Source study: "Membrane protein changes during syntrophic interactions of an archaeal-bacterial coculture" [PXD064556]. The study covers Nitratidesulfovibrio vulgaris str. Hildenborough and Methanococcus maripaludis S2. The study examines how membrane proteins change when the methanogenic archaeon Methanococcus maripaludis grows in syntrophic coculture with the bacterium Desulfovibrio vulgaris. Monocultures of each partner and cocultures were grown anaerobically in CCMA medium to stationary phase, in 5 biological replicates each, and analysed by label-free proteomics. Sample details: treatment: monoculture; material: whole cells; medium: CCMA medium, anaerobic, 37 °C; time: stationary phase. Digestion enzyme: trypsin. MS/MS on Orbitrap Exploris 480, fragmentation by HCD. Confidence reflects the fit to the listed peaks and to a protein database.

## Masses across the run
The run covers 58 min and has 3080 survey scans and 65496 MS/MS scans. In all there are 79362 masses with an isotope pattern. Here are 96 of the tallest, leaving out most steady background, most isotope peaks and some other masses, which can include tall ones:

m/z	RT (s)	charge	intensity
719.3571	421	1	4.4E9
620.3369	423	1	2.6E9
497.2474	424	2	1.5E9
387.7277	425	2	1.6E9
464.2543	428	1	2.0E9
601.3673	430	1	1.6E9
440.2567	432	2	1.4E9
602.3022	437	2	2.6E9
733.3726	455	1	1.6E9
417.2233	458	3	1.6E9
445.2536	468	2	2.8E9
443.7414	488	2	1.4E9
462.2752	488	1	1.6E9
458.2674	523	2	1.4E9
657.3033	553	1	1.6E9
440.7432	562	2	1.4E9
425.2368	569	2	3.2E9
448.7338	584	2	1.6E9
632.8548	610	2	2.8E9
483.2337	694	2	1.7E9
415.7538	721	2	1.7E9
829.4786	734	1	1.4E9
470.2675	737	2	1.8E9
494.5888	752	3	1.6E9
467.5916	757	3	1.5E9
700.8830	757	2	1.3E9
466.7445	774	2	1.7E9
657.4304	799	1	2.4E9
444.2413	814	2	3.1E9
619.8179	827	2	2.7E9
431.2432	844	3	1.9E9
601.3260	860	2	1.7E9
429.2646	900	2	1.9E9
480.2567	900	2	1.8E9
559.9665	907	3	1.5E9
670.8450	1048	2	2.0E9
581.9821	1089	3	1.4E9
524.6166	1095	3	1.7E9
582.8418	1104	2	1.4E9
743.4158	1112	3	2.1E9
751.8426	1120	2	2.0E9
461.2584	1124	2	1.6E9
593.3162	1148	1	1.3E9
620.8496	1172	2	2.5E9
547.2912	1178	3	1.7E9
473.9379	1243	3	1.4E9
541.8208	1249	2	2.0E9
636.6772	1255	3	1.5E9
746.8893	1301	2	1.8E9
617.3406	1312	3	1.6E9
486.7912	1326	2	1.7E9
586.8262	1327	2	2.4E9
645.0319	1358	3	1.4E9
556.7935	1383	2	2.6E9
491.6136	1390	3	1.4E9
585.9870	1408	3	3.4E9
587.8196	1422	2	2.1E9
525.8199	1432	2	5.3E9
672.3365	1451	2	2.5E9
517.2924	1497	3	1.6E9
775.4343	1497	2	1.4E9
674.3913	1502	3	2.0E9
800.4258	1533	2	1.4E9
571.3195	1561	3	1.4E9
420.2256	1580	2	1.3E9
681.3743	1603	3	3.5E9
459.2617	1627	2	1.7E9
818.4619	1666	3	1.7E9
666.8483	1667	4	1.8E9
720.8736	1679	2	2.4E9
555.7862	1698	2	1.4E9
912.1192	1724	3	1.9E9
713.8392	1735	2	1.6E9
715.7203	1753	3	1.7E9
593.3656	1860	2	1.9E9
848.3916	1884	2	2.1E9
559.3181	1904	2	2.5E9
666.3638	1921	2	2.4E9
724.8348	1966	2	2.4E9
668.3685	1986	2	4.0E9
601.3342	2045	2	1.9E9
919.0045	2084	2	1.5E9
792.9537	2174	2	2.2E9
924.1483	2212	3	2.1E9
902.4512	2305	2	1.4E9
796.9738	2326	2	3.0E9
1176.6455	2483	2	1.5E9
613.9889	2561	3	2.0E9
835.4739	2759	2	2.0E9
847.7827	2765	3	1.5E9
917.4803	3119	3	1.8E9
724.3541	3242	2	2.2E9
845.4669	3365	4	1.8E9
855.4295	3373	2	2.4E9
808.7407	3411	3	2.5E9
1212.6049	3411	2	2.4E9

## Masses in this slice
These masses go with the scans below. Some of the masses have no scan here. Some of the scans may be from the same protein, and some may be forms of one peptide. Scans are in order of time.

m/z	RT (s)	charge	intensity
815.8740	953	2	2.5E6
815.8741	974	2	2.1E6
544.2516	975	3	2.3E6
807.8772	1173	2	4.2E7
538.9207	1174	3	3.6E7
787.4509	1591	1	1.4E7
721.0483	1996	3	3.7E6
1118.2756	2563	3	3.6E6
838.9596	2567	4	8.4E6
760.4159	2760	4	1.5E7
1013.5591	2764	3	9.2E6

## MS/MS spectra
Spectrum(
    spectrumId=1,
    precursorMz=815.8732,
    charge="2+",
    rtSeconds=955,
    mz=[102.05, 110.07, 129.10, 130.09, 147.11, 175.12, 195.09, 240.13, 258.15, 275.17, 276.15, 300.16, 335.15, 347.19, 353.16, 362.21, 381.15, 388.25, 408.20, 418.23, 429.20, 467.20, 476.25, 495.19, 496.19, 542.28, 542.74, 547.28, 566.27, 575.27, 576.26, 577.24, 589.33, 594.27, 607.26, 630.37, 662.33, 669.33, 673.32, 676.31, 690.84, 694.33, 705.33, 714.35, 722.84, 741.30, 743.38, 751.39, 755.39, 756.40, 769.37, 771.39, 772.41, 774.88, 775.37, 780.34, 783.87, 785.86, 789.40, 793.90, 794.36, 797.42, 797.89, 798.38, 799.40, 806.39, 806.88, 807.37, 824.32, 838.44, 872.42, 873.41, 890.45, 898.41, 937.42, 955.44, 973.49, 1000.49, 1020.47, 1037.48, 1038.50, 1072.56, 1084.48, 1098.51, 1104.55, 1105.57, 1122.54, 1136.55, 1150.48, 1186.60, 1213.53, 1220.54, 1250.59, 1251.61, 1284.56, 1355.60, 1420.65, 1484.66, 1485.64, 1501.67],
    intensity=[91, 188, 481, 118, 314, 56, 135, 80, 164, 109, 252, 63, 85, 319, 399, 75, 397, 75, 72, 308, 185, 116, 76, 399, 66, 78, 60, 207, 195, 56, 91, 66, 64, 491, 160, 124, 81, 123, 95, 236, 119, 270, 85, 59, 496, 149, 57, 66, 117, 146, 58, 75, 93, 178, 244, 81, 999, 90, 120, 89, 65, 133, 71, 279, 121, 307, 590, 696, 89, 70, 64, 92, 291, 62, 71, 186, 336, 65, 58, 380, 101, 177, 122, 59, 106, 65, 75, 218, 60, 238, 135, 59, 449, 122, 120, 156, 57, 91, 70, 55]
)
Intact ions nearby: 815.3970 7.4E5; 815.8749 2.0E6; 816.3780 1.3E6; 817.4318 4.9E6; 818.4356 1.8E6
Call: ADGHNVM(ox)TIEEAAEK
Confidence in the match: 0.99
Peak identities: 102.05 (immonium E); 110.07 (immonium H); 129.10 (y1-H2O); 130.09 (y1-NH3); 147.11 (y1); 195.09 (int. GH); 258.15 (y2-H2O); 276.15 (y2); 347.19 (y3); 353.16 (a4); 381.15 (b4); 408.20 (int. GHNV); 418.23 (y4); 467.20 (a5); 495.19 (b5); 542.74 (b10++); 547.28 (y5); 566.27 (a6); 576.26 (b6-H2O); 577.24 (b6-NH3); 594.27 (b6); 607.26 (b11++); 662.33 (y12-CH4SO++); 676.31 (y6); 690.84 (y13-CH4SO++); 694.33 (y12++); 722.84 (y13++); 741.30 (b7); 771.39 (y7-H2O); 780.34 (y14++); 783.87 (prec-CH4SO++); 789.40 (y7); 806.88 (prec-H2O++); 807.37 (prec-NH3++); 824.32 (b8-H2O); 872.42 (y8-H2O); 873.41 (y8-NH3); 890.45 (y8); 937.42 (b9-H2O); 955.44 (b9); 973.49 (y9-CH4SO); 1020.47 (y9-NH3); 1037.48 (y9); 1084.48 (b10); 1136.55 (y10); 1186.60 (y11-CH4SO); 1213.53 (b11); 1250.59 (y11); 1284.56 (b12); 1355.60 (b13)

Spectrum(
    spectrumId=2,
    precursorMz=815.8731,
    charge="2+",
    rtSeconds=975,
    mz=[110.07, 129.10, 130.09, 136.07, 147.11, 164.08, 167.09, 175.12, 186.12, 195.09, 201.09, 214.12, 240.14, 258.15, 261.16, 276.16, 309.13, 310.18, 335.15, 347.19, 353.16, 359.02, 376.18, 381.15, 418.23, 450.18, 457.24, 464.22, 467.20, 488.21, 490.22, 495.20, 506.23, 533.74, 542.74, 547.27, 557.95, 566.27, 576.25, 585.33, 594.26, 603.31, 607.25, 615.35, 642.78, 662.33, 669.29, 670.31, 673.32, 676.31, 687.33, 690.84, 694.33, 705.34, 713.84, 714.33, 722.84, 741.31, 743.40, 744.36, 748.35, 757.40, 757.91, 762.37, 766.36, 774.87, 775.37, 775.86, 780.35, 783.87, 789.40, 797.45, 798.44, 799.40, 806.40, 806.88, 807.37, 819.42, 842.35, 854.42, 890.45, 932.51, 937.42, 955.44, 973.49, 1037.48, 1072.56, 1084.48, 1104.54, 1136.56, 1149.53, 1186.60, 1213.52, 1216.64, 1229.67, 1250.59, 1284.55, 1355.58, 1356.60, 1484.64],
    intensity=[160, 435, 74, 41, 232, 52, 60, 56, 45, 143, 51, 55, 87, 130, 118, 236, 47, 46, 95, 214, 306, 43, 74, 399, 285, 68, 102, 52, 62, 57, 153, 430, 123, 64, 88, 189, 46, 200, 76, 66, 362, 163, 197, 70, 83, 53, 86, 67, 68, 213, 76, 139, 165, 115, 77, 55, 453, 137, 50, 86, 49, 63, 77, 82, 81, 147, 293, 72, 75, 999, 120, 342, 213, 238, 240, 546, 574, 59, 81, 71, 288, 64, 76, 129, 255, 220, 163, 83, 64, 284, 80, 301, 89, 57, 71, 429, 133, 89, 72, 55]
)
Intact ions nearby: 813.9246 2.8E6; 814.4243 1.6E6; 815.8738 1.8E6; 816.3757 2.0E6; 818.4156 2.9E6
Same precursor as scan 1 and at about the same time. Shared peaks include scan 1's y7, y8, y9, y10, y11, y12++, y13++ and y14++.
Call: ADGHNVM(ox)TIEEAAEK
Confidence in the match: 0.99
Peak identities: 110.07 (immonium H); 129.10 (y1-H2O); 130.09 (y1-NH3); 147.11 (y1); 167.09 (int. GH-CO); 186.12 (int. NV-CO); 195.09 (int. GH); 201.09 (int. EA); 214.12 (int. NV); 258.15 (y2-H2O); 276.16 (y2); 309.13 (int. GHN); 347.19 (y3); 353.16 (a4); 381.15 (b4); 418.23 (y4); 495.20 (b5); 533.74 (b10-H2O++); 542.74 (b10++); 547.27 (y5); 566.27 (a6); 576.25 (b6-H2O); 594.26 (b6); 607.25 (b11++); 642.78 (b12++); 662.33 (y12-CH4SO++); 669.29 (b13-H2O++); 676.31 (y6); 690.84 (y13-CH4SO++); 694.33 (y12++); 713.84 (y13-H2O++); 714.33 (y13-NH3++); 722.84 (y13++); 741.31 (b7); 748.35 (y14-CH4SO++); 780.35 (y14++); 783.87 (prec-CH4SO++); 789.40 (y7); 806.88 (prec-H2O++); 807.37 (prec-NH3++); 842.35 (b8); 890.45 (y8); 937.42 (b9-H2O); 955.44 (b9); 973.49 (y9-CH4SO); 1037.48 (y9); 1072.56 (y10-CH4SO); 1084.48 (b10); 1136.56 (y10); 1186.60 (y11-CH4SO); 1213.52 (b11); 1250.59 (y11); 1284.55 (b12); 1355.58 (b13); 1484.64 (b14)

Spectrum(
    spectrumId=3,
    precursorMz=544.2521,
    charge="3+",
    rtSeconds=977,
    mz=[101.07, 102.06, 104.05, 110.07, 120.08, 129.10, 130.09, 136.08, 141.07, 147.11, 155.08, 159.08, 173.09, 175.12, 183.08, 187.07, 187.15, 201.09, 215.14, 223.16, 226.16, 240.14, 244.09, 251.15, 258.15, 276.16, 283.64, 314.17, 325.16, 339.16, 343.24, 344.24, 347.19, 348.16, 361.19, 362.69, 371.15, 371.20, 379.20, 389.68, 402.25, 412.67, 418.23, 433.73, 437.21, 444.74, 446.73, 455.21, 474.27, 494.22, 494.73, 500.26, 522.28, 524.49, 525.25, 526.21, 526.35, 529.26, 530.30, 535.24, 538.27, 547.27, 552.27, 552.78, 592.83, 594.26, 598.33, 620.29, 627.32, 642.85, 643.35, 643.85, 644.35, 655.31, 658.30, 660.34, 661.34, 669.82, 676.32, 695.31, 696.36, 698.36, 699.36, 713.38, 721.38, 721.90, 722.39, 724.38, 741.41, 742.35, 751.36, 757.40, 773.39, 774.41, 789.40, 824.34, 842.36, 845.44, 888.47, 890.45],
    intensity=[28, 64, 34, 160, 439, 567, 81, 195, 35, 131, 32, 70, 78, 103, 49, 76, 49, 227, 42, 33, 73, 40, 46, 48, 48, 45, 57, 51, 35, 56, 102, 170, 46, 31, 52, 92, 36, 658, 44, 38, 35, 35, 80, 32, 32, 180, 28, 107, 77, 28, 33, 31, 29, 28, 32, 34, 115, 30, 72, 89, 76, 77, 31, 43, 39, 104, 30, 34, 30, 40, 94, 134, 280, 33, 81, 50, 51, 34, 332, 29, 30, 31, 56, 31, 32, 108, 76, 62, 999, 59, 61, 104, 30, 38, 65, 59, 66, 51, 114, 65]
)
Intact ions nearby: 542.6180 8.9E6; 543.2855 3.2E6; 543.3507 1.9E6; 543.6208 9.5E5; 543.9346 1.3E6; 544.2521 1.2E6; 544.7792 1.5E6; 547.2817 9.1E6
Same neutral mass as scan 1, in a different charge state and at about the same time. Recurring here: scan 1's y1, y2, y3, y4, y5, y6, y7 and y8.
Call: ADGHNVM(ox)TIEEAAEK
Confidence in the match: 0.99
Peak identities: 102.06 (immonium E); 104.05 (immonium M); 110.07 (immonium H); 129.10 (y1-H2O); 130.09 (y1-NH3); 147.11 (y1); 159.08 (a2); 187.07 (b2); 244.09 (b3); 258.15 (y2-H2O); 276.16 (y2); 347.19 (y3); 371.15 (b7++); 412.67 (b8-H2O++); 418.23 (y4); 437.21 (y8-NH3++); 529.26 (y5-H2O); 547.27 (y5); 594.26 (b6); 658.30 (y6-H2O); 676.32 (y6); 789.40 (y7); 824.34 (b8-H2O); 842.36 (b8); 890.45 (y8)
Probably mixed in: EAFPNQNIR (2+, m/z 544.78): 175.12 (y1); 201.09 (b2); 348.16 (b3); 402.25 (y3); 530.30 (y4); 644.35 (y5); 741.41 (y6); 888.47 (y7)

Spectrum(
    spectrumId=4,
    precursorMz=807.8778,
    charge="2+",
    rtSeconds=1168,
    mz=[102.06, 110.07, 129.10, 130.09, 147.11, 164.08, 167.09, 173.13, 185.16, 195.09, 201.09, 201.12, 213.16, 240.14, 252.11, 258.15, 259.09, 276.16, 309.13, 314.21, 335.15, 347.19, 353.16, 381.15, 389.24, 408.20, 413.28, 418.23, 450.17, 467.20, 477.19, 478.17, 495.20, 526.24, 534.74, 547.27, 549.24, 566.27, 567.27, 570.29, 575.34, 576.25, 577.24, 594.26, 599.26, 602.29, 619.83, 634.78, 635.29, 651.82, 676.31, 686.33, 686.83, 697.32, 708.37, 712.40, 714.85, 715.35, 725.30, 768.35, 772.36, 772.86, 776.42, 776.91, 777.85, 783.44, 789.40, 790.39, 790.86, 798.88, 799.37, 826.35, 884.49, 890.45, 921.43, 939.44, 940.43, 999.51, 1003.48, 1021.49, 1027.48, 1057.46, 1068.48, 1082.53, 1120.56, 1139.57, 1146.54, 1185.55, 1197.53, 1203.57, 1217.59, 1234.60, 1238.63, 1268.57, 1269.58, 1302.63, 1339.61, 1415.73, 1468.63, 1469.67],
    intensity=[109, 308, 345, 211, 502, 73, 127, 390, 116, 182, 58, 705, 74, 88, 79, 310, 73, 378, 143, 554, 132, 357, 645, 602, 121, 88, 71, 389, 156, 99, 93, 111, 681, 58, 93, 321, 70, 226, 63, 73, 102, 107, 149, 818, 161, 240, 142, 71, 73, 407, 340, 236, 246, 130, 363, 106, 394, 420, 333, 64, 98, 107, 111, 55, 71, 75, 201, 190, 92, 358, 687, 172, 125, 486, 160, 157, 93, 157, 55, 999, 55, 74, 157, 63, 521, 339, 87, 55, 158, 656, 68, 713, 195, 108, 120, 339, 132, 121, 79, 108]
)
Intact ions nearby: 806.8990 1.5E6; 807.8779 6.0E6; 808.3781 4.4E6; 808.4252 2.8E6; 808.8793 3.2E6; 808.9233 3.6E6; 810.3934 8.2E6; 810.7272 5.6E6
Against scan 2, the neutral mass is about 15.99 Da lighter. Recurring here: that scan's y1, y2, y3, y4, y5, y6, y7 and y8. Shifted by that mass, divided by the ion's charge: scan 2's b7 to 725.30, b8 to 826.35, b9 to 939.44, b10 to 1068.48, b10++ to 534.74.
Call: ADGHNVMTIEEAAEK
Confidence in the match: 0.99
Peak identities: 102.06 (immonium E); 110.07 (immonium H); 129.10 (y1-H2O); 130.09 (y1-NH3); 147.11 (y1); 167.09 (int. GH-CO); 195.09 (int. GH); 201.09 (int. EA); 252.11 (int. HN); 258.15 (y2-H2O); 259.09 (int. EE); 276.16 (y2); 309.13 (int. GHN); 347.19 (y3); 353.16 (a4); 381.15 (b4); 408.20 (int. GHNV); 418.23 (y4); 467.20 (a5); 477.19 (b5-H2O); 478.17 (b5-NH3); 495.20 (b5); 534.74 (b10++); 547.27 (y5); 566.27 (a6); 576.25 (b6-H2O); 577.24 (b6-NH3); 594.26 (b6); 599.26 (b11++); 634.78 (b12++); 635.29 (b12++ M+1); 676.31 (y6); 686.33 (y12++); 686.83 (y12++ M+1); 714.85 (y13++); 715.35 (y13++ M+1); 725.30 (b7); 772.36 (y14++); 772.86 (y14++ M+1); 789.40 (y7); 798.88 (prec-H2O++); 799.37 (prec-NH3++); 826.35 (b8); 890.45 (y8); 921.43 (b9-H2O); 939.44 (b9); 1003.48 (y9-H2O); 1021.49 (y9); 1068.48 (b10); 1120.56 (y10); 1197.53 (b11); 1234.60 (y11); 1268.57 (b12); 1269.58 (b12 M+1); 1339.61 (b13); 1468.63 (b14)
Probably mixed in: TVIVGM(ox)DTAHSVLEK (2+, m/z 808.43): 201.12 (b2); 314.21 (b3); 389.24 (y3); 413.28 (b4); 575.34 (y5); 712.40 (y6); 884.49 (y8); 999.51 (y9); 1146.54 (y10); 1203.57 (y11); 1302.63 (y12); 1415.73 (y13)

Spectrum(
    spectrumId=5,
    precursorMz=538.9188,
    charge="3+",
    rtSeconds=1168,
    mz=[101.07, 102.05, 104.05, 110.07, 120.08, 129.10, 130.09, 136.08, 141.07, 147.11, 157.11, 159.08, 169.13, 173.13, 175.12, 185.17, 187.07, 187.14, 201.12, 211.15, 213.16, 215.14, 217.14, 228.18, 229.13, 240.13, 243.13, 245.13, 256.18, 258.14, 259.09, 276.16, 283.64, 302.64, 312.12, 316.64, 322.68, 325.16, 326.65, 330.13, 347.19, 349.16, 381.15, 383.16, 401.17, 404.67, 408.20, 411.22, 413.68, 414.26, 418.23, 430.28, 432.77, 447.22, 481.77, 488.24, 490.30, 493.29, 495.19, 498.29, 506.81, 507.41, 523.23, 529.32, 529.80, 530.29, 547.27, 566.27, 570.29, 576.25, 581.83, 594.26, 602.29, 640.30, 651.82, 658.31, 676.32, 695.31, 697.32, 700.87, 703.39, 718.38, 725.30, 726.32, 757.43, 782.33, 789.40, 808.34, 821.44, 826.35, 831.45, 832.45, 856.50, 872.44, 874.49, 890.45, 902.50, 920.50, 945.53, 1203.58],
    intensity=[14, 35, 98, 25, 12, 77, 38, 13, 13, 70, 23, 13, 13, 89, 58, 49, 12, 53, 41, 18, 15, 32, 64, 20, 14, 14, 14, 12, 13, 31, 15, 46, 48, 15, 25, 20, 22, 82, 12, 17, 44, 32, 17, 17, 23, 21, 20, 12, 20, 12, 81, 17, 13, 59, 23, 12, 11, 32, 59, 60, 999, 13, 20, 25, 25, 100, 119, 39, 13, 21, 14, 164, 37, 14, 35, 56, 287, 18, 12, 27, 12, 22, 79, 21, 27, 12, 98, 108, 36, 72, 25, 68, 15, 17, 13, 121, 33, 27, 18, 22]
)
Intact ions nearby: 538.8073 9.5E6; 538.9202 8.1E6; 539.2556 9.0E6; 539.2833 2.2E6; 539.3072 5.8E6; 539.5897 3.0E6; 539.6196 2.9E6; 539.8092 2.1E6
The same neutral mass as scan 4, in a different charge state and at about the same time. Recurring here: scan 4's y1, y2, y3, y4, y5, y6, y7 and y8.
Call: ADGHNVMTIEEAAEK
Confidence in the match: 0.99
Peak identities: 102.05 (immonium E); 104.05 (immonium M); 110.07 (immonium H); 129.10 (y1-H2O); 130.09 (y1-NH3); 147.11 (y1); 159.08 (a2); 187.07 (b2); 258.14 (y2-H2O); 276.16 (y2); 312.12 (int. EEA-H2O); 330.13 (int. EEA); 347.19 (y3); 381.15 (b4); 401.17 (int. EEAA); 404.67 (b8-H2O++); 408.20 (int. GHNV); 413.68 (b8++); 418.23 (y4); 495.19 (b5); 547.27 (y5); 566.27 (a6); 576.25 (b6-H2O); 594.26 (b6); 658.31 (y6-H2O); 676.32 (y6); 725.30 (b7); 789.40 (y7); 808.34 (b8-H2O); 826.35 (b8); 872.44 (y8-H2O); 890.45 (y8)

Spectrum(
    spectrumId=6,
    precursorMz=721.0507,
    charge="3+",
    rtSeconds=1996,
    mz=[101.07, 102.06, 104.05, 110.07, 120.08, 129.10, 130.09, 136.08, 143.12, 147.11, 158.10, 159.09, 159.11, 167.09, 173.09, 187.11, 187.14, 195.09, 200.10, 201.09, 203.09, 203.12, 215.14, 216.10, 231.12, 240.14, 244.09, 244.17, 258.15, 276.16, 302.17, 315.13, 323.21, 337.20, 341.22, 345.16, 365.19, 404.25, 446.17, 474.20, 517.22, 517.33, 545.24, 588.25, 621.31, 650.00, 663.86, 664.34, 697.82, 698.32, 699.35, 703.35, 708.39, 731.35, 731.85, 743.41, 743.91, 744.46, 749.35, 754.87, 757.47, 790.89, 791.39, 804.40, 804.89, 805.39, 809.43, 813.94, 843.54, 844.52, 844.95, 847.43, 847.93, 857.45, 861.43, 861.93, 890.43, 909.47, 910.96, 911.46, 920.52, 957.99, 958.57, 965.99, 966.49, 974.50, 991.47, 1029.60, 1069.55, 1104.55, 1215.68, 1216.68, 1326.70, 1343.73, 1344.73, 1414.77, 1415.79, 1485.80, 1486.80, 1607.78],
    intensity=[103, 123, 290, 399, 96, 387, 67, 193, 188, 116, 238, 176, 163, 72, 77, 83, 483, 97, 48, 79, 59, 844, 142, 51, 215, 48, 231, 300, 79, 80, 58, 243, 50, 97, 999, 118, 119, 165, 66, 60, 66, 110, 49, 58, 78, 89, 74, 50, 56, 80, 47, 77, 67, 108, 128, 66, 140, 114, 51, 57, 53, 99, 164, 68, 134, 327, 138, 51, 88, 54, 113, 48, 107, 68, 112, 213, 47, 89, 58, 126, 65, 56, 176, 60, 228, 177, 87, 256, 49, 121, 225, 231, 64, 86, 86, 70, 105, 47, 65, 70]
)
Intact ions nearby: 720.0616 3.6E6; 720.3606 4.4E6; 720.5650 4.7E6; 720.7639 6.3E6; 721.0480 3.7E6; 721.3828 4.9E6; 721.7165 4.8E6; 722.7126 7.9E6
Call: TLSFSHGFNIHYGFIVPPK
Confidence in the match: 0.99
Peak identities: 110.07 (immonium H); 120.08 (immonium F); 129.10 (y1-H2O); 130.09 (y1-NH3); 136.08 (immonium Y); 147.11 (y1); 187.14 (a2); 215.14 (b2); 244.17 (y2); 302.17 (b3); 323.21 (y3-H2O); 341.22 (y3); 365.19 (int. NIH); 621.31 (b11++); 731.35 (b13++); 731.85 (b13++ M+1); 757.47 (y7); 804.89 (b14++); 861.43 (b15++); 861.93 (b15++ M+1); 910.96 (b16++); 911.46 (b16++ M+1); 920.52 (y8); 991.47 (b9); 1104.55 (b10); 1414.77 (y12-NH3); 1415.79 (y12-NH3 M+1)
Probably mixed in: MVNEAMAAQWADVNIIKEK (3+, m/z 721.04): 231.12 (b2); 276.16 (y2); 345.16 (b3); 404.25 (y3); 474.20 (b4); 517.33 (y4); 545.24 (b5); 744.46 (y6); 958.57 (y8); 1029.60 (y9); 1215.68 (y10); 1343.73 (y11)

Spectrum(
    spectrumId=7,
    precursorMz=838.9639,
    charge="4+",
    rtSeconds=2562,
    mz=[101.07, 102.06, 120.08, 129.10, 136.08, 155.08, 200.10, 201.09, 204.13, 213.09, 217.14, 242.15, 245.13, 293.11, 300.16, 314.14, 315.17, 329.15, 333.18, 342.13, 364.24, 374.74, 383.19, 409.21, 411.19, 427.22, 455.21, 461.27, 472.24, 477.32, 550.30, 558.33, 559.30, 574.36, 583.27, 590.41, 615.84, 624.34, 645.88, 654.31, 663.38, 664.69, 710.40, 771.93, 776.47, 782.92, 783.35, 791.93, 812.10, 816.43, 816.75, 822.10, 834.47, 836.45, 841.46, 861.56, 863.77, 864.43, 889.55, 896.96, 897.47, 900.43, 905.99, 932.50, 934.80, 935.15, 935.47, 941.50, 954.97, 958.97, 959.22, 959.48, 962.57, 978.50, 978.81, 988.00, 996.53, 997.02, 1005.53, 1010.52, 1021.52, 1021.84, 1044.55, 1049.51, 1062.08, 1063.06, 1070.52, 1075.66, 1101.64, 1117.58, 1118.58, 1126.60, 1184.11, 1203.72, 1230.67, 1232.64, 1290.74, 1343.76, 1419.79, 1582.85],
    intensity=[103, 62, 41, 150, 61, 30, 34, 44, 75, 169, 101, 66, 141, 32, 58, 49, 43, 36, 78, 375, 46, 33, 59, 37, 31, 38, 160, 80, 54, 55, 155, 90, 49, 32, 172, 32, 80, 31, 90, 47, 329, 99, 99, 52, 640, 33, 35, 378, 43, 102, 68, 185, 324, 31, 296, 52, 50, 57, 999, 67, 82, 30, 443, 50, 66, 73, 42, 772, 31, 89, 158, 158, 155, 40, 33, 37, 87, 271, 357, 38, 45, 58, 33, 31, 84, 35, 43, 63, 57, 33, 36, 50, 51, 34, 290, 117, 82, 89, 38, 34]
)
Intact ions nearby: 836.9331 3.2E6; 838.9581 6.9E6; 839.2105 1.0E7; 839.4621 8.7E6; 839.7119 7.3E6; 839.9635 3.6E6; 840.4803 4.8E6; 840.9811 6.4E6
Call: ADIIHILIPDELQAEVYESQIKPYLKEGK
Confidence in the match: 0.99
Peak identities: 101.07 (immonium Q); 102.06 (immonium E); 129.10 (y1-H2O); 136.08 (immonium Y); 200.10 (int. QA); 201.09 (int. AE); 204.13 (y2); 213.09 (int. PD); 242.15 (int. LQ); 293.11 (int. YE); 300.16 (b3); 315.17 (y3-H2O); 329.15 (int. QAE); 333.18 (y3); 342.13 (int. PDE); 364.24 (int. IIH); 455.21 (int. IPDE); 461.27 (y4); 477.32 (int. IIHI); 550.30 (b5); 574.36 (y5); 583.27 (int. PDELQ); 615.84 (b11++); 645.88 (y11++); 654.31 (int. PDELQA); 663.38 (b6); 710.40 (y12++); 771.93 (b14++); 776.47 (b7); 782.92 (y13-H2O++); 791.93 (y13++); 822.10 (y21+++); 834.47 (y7); 836.45 (b15++); 841.46 (y14++); 889.55 (b8); 905.99 (y15++); 932.50 (y16-H2O++); 941.50 (y16++); 962.57 (y8); 996.53 (y17-H2O++); 997.02 (y17-NH3++); 1005.53 (y17++); 1062.08 (y18++); 1075.66 (y9); 1101.64 (b10); 1117.58 (y19-H2O++); 1126.60 (y19++); 1184.11 (y20++); 1230.67 (b11); 1232.64 (y21++); 1290.74 (y11); 1343.76 (b12); 1419.79 (y12); 1582.85 (y13)

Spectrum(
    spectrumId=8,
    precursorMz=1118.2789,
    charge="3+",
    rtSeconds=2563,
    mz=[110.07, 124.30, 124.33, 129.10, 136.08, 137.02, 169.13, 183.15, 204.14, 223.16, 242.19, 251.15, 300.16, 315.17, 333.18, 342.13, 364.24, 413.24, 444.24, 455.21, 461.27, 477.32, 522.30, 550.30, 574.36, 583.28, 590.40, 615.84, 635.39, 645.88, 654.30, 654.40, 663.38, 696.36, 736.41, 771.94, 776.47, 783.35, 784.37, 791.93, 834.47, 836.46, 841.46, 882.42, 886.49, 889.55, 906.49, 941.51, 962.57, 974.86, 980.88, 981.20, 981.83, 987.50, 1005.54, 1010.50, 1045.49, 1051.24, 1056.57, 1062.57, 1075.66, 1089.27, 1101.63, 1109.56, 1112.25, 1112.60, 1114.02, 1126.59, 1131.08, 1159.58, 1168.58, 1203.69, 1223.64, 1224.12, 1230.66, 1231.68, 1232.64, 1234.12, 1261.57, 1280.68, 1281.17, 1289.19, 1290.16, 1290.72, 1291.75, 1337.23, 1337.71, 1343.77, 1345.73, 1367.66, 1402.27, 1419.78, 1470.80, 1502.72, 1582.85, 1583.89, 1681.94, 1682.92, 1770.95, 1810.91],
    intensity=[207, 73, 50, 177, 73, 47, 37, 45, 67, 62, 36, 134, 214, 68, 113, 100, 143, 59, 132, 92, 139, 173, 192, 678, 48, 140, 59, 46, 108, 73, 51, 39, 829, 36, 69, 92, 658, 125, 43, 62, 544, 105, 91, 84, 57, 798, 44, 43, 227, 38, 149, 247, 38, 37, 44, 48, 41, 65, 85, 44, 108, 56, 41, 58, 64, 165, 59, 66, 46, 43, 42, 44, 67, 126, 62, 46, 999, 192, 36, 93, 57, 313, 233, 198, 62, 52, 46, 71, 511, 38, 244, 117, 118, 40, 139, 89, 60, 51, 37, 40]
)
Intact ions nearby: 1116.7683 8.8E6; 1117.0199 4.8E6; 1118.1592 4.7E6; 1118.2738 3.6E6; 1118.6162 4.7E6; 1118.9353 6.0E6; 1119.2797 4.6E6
The same neutral mass as scan 7, in a different charge state and at about the same time. Shared peaks include scan 7's y12, y13, y13++, y14++, y16++, y17++, y19++ and y21++.
Call: ADIIHILIPDELQAEVYESQIKPYLKEGK
Confidence in the match: 0.99
Peak identities: 110.07 (immonium H); 129.10 (y1-H2O); 136.08 (immonium Y); 204.14 (y2); 223.16 (int. IH-CO); 242.19 (int. IK); 251.15 (int. IH); 300.16 (b3); 315.17 (y3-H2O); 333.18 (y3); 342.13 (int. PDE); 364.24 (int. IIH); 413.24 (b4); 444.24 (y4-NH3); 455.21 (int. IPDE); 461.27 (y4); 477.32 (int. IIHI); 522.30 (a5); 550.30 (b5); 574.36 (y5); 583.28 (int. PDELQ); 615.84 (b11++); 635.39 (a6); 645.88 (y11++); 663.38 (b6); 736.41 (b13++); 771.94 (b14++); 776.47 (b7); 791.93 (y13++); 834.47 (y7); 836.46 (b15++); 841.46 (y14++); 889.55 (b8); 941.51 (y16++); 962.57 (y8); 1005.54 (y17++); 1075.66 (y9); 1101.63 (b10); 1112.25 (prec-H2O+++); 1112.60 (prec-NH3+++); 1126.59 (y19++); 1131.08 (b20-NH3++); 1223.64 (y21-H2O++); 1224.12 (y21-NH3++); 1230.66 (b11); 1232.64 (y21++); 1280.68 (y22-NH3++); 1289.19 (y22++); 1290.72 (y11); 1337.23 (y23-NH3++); 1343.77 (b12); 1345.73 (y23++); 1402.27 (y24++); 1419.78 (y12); 1470.80 (y25++); 1582.85 (y13); 1583.89 (y27++); 1681.94 (y14); 1770.95 (b16)

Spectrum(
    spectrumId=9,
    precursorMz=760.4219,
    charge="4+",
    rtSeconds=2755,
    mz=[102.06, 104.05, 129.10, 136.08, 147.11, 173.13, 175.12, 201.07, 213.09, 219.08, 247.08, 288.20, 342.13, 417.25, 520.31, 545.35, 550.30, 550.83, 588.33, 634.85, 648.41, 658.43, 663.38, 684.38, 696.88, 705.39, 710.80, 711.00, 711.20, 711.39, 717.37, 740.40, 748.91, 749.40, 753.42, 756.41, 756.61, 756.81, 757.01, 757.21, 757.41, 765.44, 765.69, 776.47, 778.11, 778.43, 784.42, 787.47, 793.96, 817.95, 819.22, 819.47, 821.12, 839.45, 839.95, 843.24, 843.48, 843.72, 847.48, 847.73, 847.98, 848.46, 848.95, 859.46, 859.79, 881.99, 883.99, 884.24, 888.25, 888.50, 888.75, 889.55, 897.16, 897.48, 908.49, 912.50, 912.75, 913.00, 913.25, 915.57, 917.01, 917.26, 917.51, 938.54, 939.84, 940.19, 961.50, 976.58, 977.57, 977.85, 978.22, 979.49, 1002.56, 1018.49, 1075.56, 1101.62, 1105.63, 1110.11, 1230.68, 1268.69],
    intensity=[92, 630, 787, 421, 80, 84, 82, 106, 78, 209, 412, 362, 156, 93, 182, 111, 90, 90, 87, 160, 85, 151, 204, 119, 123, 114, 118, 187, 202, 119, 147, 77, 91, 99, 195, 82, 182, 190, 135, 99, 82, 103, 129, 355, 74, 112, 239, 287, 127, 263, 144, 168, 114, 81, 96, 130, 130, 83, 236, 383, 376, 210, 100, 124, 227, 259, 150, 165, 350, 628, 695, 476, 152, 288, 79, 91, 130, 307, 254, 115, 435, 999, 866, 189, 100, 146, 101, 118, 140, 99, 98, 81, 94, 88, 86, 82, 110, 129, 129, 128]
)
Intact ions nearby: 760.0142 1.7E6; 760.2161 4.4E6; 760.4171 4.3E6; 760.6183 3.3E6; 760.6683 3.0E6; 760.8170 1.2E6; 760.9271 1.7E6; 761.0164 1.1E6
Against scan 8, the neutral mass is about 314.16 Da lighter. Recurring here: that scan's b5, b6, b7, b8, b10 and b11. Shifted by that mass: that scan's y4 to 147.11 (y1 here), y7 to 520.31 (y4 here), y8 to 648.41 (y5 here), y11 to 976.58 (y8 here), y12 to 1105.63 (y9 here).
Call: ADIIHILIPDELQAEVYESQIKPYLK
Confidence in the match: 0.99
Peak identities: 102.06 (immonium E); 129.10 (y1-H2O); 136.08 (immonium Y); 147.11 (y1); 520.31 (y4); 550.30 (b5); 634.85 (y10++); 648.41 (y5); 663.38 (b6); 684.38 (y11++); 717.37 (y18+++); 740.40 (y12-NH3++); 748.91 (y12++); 776.47 (b7); 784.42 (y13++); 839.45 (y14-H2O++); 839.95 (y14-NH3++); 848.46 (y14++); 889.55 (b8); 976.58 (y8); 1075.56 (b19++); 1101.62 (b10); 1105.63 (y9); 1230.68 (b11); 1268.69 (y10)

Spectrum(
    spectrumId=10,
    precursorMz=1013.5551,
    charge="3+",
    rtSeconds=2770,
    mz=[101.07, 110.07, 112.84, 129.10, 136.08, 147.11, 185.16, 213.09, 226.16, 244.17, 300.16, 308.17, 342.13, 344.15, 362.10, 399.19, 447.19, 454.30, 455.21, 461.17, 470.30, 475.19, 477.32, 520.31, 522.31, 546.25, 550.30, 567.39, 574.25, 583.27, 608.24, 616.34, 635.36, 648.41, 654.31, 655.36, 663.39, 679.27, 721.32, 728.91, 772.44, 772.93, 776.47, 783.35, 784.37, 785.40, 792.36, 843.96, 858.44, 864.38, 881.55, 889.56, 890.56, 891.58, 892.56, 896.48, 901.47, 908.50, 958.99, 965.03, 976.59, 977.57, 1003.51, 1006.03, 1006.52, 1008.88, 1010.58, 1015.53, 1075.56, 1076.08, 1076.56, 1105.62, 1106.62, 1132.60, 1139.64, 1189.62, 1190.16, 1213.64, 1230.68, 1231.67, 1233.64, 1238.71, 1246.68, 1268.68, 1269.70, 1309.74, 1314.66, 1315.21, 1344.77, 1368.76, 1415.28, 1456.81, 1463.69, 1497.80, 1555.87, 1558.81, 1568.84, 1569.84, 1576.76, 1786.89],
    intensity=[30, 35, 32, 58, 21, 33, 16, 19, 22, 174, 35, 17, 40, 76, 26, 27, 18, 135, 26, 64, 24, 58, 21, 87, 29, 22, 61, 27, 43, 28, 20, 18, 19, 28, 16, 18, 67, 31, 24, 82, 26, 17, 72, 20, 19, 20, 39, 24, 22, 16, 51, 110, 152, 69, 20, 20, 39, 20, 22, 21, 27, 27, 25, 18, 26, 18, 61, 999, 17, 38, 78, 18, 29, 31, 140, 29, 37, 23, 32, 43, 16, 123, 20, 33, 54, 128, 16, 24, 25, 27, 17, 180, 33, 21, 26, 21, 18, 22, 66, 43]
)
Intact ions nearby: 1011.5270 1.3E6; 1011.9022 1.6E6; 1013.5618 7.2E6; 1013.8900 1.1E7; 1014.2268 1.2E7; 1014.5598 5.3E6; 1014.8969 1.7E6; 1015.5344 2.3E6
Same neutral mass as scan 9, at another charge and at about the same time. Shared peaks include scan 9's b11, b19++, y1, y4, y5, y8, y9 and y10.
Call: ADIIHILIPDELQAEVYESQIKPYLK
Confidence in the match: 0.90
Peak identities: 101.07 (immonium Q); 110.07 (immonium H); 129.10 (y1-H2O); 136.08 (immonium Y); 147.11 (y1); 300.16 (b3); 520.31 (y4); 522.31 (a5); 550.30 (b5); 648.41 (y5); 663.39 (b6); 776.47 (b7); 889.56 (b8); 896.48 (y15-NH3++); 976.59 (y8); 1075.56 (b19++); 1105.62 (y9); 1230.68 (b11); 1268.68 (y10)

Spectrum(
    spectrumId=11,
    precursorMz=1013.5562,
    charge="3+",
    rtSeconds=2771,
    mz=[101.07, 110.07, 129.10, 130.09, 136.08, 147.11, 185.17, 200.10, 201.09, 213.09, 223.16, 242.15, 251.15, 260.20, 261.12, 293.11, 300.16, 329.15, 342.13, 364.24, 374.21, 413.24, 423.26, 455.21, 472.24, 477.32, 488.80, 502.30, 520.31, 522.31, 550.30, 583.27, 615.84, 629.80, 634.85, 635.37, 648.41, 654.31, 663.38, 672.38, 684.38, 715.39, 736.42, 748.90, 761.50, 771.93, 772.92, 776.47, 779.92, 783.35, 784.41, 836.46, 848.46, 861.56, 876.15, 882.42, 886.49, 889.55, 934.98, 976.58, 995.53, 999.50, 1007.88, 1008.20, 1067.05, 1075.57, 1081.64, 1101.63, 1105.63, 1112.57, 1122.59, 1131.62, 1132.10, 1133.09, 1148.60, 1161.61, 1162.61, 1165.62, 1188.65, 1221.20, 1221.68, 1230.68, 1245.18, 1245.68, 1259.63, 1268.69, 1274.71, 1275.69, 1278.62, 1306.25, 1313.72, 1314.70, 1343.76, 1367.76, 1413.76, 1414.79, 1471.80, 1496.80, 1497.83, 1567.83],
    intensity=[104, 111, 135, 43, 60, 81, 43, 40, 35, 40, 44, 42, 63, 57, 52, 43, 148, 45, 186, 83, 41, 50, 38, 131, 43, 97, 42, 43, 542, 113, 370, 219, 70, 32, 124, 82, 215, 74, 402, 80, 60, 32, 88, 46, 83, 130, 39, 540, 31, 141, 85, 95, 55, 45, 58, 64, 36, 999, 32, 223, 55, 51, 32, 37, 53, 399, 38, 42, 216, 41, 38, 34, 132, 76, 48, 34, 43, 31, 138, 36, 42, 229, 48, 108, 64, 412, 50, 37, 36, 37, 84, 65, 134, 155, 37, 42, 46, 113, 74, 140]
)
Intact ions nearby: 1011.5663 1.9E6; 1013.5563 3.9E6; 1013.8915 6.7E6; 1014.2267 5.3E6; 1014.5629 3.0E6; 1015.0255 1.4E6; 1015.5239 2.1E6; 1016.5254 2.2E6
Same precursor as scan 10 and at about the same time. The peaks in common include scan 10's b11, b19++, y1, y4, y5, y8, y9 and y10.
Call: ADIIHILIPDELQAEVYESQIKPYLK
Confidence in the match: 0.99
Peak identities: 101.07 (immonium Q); 110.07 (immonium H); 129.10 (y1-H2O); 130.09 (y1-NH3); 136.08 (immonium Y); 147.11 (y1); 200.10 (int. QA); 201.09 (int. AE); 213.09 (int. PD); 223.16 (int. IH-CO); 242.15 (int. LQ); 251.15 (int. IH); 260.20 (y2); 261.12 (int. PY); 293.11 (int. YE); 300.16 (b3); 329.15 (int. QAE); 342.13 (int. PDE); 364.24 (int. IIH); 374.21 (int. PYL); 413.24 (b4); 423.26 (y3); 455.21 (int. IPDE); 477.32 (int. IIHI); 488.80 (y8++); 502.30 (y4-H2O); 520.31 (y4); 522.31 (a5); 550.30 (b5); 583.27 (int. PDELQ); 615.84 (b11++); 634.85 (y10++); 648.41 (y5); 654.31 (int. PDELQA); 663.38 (b6); 672.38 (b12++); 684.38 (y11++); 736.42 (b13++); 748.90 (y12++); 761.50 (y6); 771.93 (b14++); 776.47 (b7); 784.41 (y13++); 836.46 (b15++); 848.46 (y14++); 861.56 (a8); 889.55 (b8); 976.58 (y8); 1007.88 (prec-NH3+++); 1067.05 (b19-NH3++); 1075.57 (b19++); 1101.63 (b10); 1105.63 (y9); 1132.10 (y19++); 1188.65 (y20++); 1230.68 (b11); 1245.18 (y21++); 1245.68 (y21++ M+1); 1268.69 (y10); 1313.72 (y22++); 1343.76 (b12); 1367.76 (y11); 1471.80 (b13); 1496.80 (y12); 1567.83 (y13)

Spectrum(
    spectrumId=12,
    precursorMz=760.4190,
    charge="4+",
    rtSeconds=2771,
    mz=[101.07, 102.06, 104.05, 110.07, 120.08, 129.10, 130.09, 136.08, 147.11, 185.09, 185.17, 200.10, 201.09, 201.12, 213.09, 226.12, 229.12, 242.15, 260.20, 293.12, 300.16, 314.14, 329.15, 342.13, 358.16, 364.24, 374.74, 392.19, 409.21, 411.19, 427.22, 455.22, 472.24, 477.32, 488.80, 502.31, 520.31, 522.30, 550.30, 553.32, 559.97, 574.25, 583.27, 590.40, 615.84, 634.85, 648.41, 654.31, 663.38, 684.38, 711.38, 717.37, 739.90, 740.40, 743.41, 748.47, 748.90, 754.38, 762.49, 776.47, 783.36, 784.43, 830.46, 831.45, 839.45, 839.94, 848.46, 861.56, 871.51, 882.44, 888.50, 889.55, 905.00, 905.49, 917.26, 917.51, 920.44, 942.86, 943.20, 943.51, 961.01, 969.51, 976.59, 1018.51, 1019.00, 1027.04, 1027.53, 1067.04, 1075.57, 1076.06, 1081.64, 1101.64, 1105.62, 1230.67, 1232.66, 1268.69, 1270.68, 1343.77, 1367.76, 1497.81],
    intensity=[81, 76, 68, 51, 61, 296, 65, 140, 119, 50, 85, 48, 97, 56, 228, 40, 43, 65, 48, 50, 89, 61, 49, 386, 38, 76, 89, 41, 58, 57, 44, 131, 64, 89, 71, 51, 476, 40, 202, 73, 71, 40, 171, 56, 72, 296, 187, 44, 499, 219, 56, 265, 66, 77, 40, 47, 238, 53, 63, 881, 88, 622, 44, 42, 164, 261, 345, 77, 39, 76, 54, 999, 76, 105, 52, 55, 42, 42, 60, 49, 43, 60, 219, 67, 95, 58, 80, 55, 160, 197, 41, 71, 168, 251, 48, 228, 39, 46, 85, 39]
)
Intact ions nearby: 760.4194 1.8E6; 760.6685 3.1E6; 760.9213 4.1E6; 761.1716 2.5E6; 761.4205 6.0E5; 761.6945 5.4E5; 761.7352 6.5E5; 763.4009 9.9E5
Same neutral mass as scan 11, in a different charge state and at about the same time. Recurring here: scan 11's y9, y10, y10++, y11, y11++, y12++, y13++ and y14++.
Call: ADIIHILIPDELQAEVYESQIKPYLK
Confidence in the match: 0.99
Peak identities: 101.07 (immonium Q); 102.06 (immonium E); 110.07 (immonium H); 129.10 (y1-H2O); 130.09 (y1-NH3); 136.08 (immonium Y); 147.11 (y1); 185.09 (int. PD-CO); 200.10 (int. QA); 201.09 (int. AE); 201.12 (int. DI-CO); 213.09 (int. PD); 229.12 (int. DI); 242.15 (int. LQ); 260.20 (y2); 293.12 (int. YE); 300.16 (b3); 329.15 (int. QAE); 342.13 (int. PDE); 358.16 (int. DEL); 364.24 (int. IIH); 392.19 (int. EVY); 455.22 (int. IPDE); 477.32 (int. IIHI); 488.80 (y8++); 502.31 (y4-H2O); 520.31 (y4); 522.30 (a5); 550.30 (b5); 553.32 (y9++); 583.27 (int. PDELQ); 615.84 (b11++); 634.85 (y10++); 648.41 (y5); 654.31 (int. PDELQA); 663.38 (b6); 684.38 (y11++); 717.37 (y18+++); 739.90 (y12-H2O++); 740.40 (y12-NH3++); 748.47 (a7); 748.90 (y12++); 776.47 (b7); 784.43 (y13++); 830.46 (y21+++); 839.45 (y14-H2O++); 839.94 (y14-NH3++); 848.46 (y14++); 861.56 (a8); 889.55 (b8); 905.00 (y15++); 961.01 (y16-NH3++); 969.51 (y16++); 976.59 (y8); 1018.51 (y17-NH3++); 1027.04 (y17++); 1067.04 (b19-NH3++); 1075.57 (b19++); 1101.64 (b10); 1105.62 (y9); 1230.67 (b11); 1268.69 (y10); 1343.77 (b12); 1367.76 (y11)

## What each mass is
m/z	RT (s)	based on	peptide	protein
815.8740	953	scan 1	ADGHNVM(ox)TIEEAAEK	ilvC
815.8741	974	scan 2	ADGHNVM(ox)TIEEAAEK	ilvC
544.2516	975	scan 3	ADGHNVM(ox)TIEEAAEK	ilvC
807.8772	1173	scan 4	ADGHNVMTIEEAAEK	ilvC
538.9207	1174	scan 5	ADGHNVMTIEEAAEK	ilvC
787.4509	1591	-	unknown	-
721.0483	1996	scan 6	TLSFSHGFNIHYGFIVPPK	ilvC
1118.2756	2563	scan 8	ADIIHILIPDELQAEVYESQIKPYLKEGK	ilvC
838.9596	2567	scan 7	ADIIHILIPDELQAEVYESQIKPYLKEGK	ilvC
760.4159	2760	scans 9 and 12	ADIIHILIPDELQAEVYESQIKPYLK	ilvC
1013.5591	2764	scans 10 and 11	ADIIHILIPDELQAEVYESQIKPYLK	ilvC

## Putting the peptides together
- Scans 1, 2, 3, 4, 5, 6, 7, 8, 9, 10, 11 and 12: 4 peptides of Ketol-acid reductoisomerase (NADP(+)) (ilvC, Q6LZH4). These scans cover residues 58-120 of its 330 residues.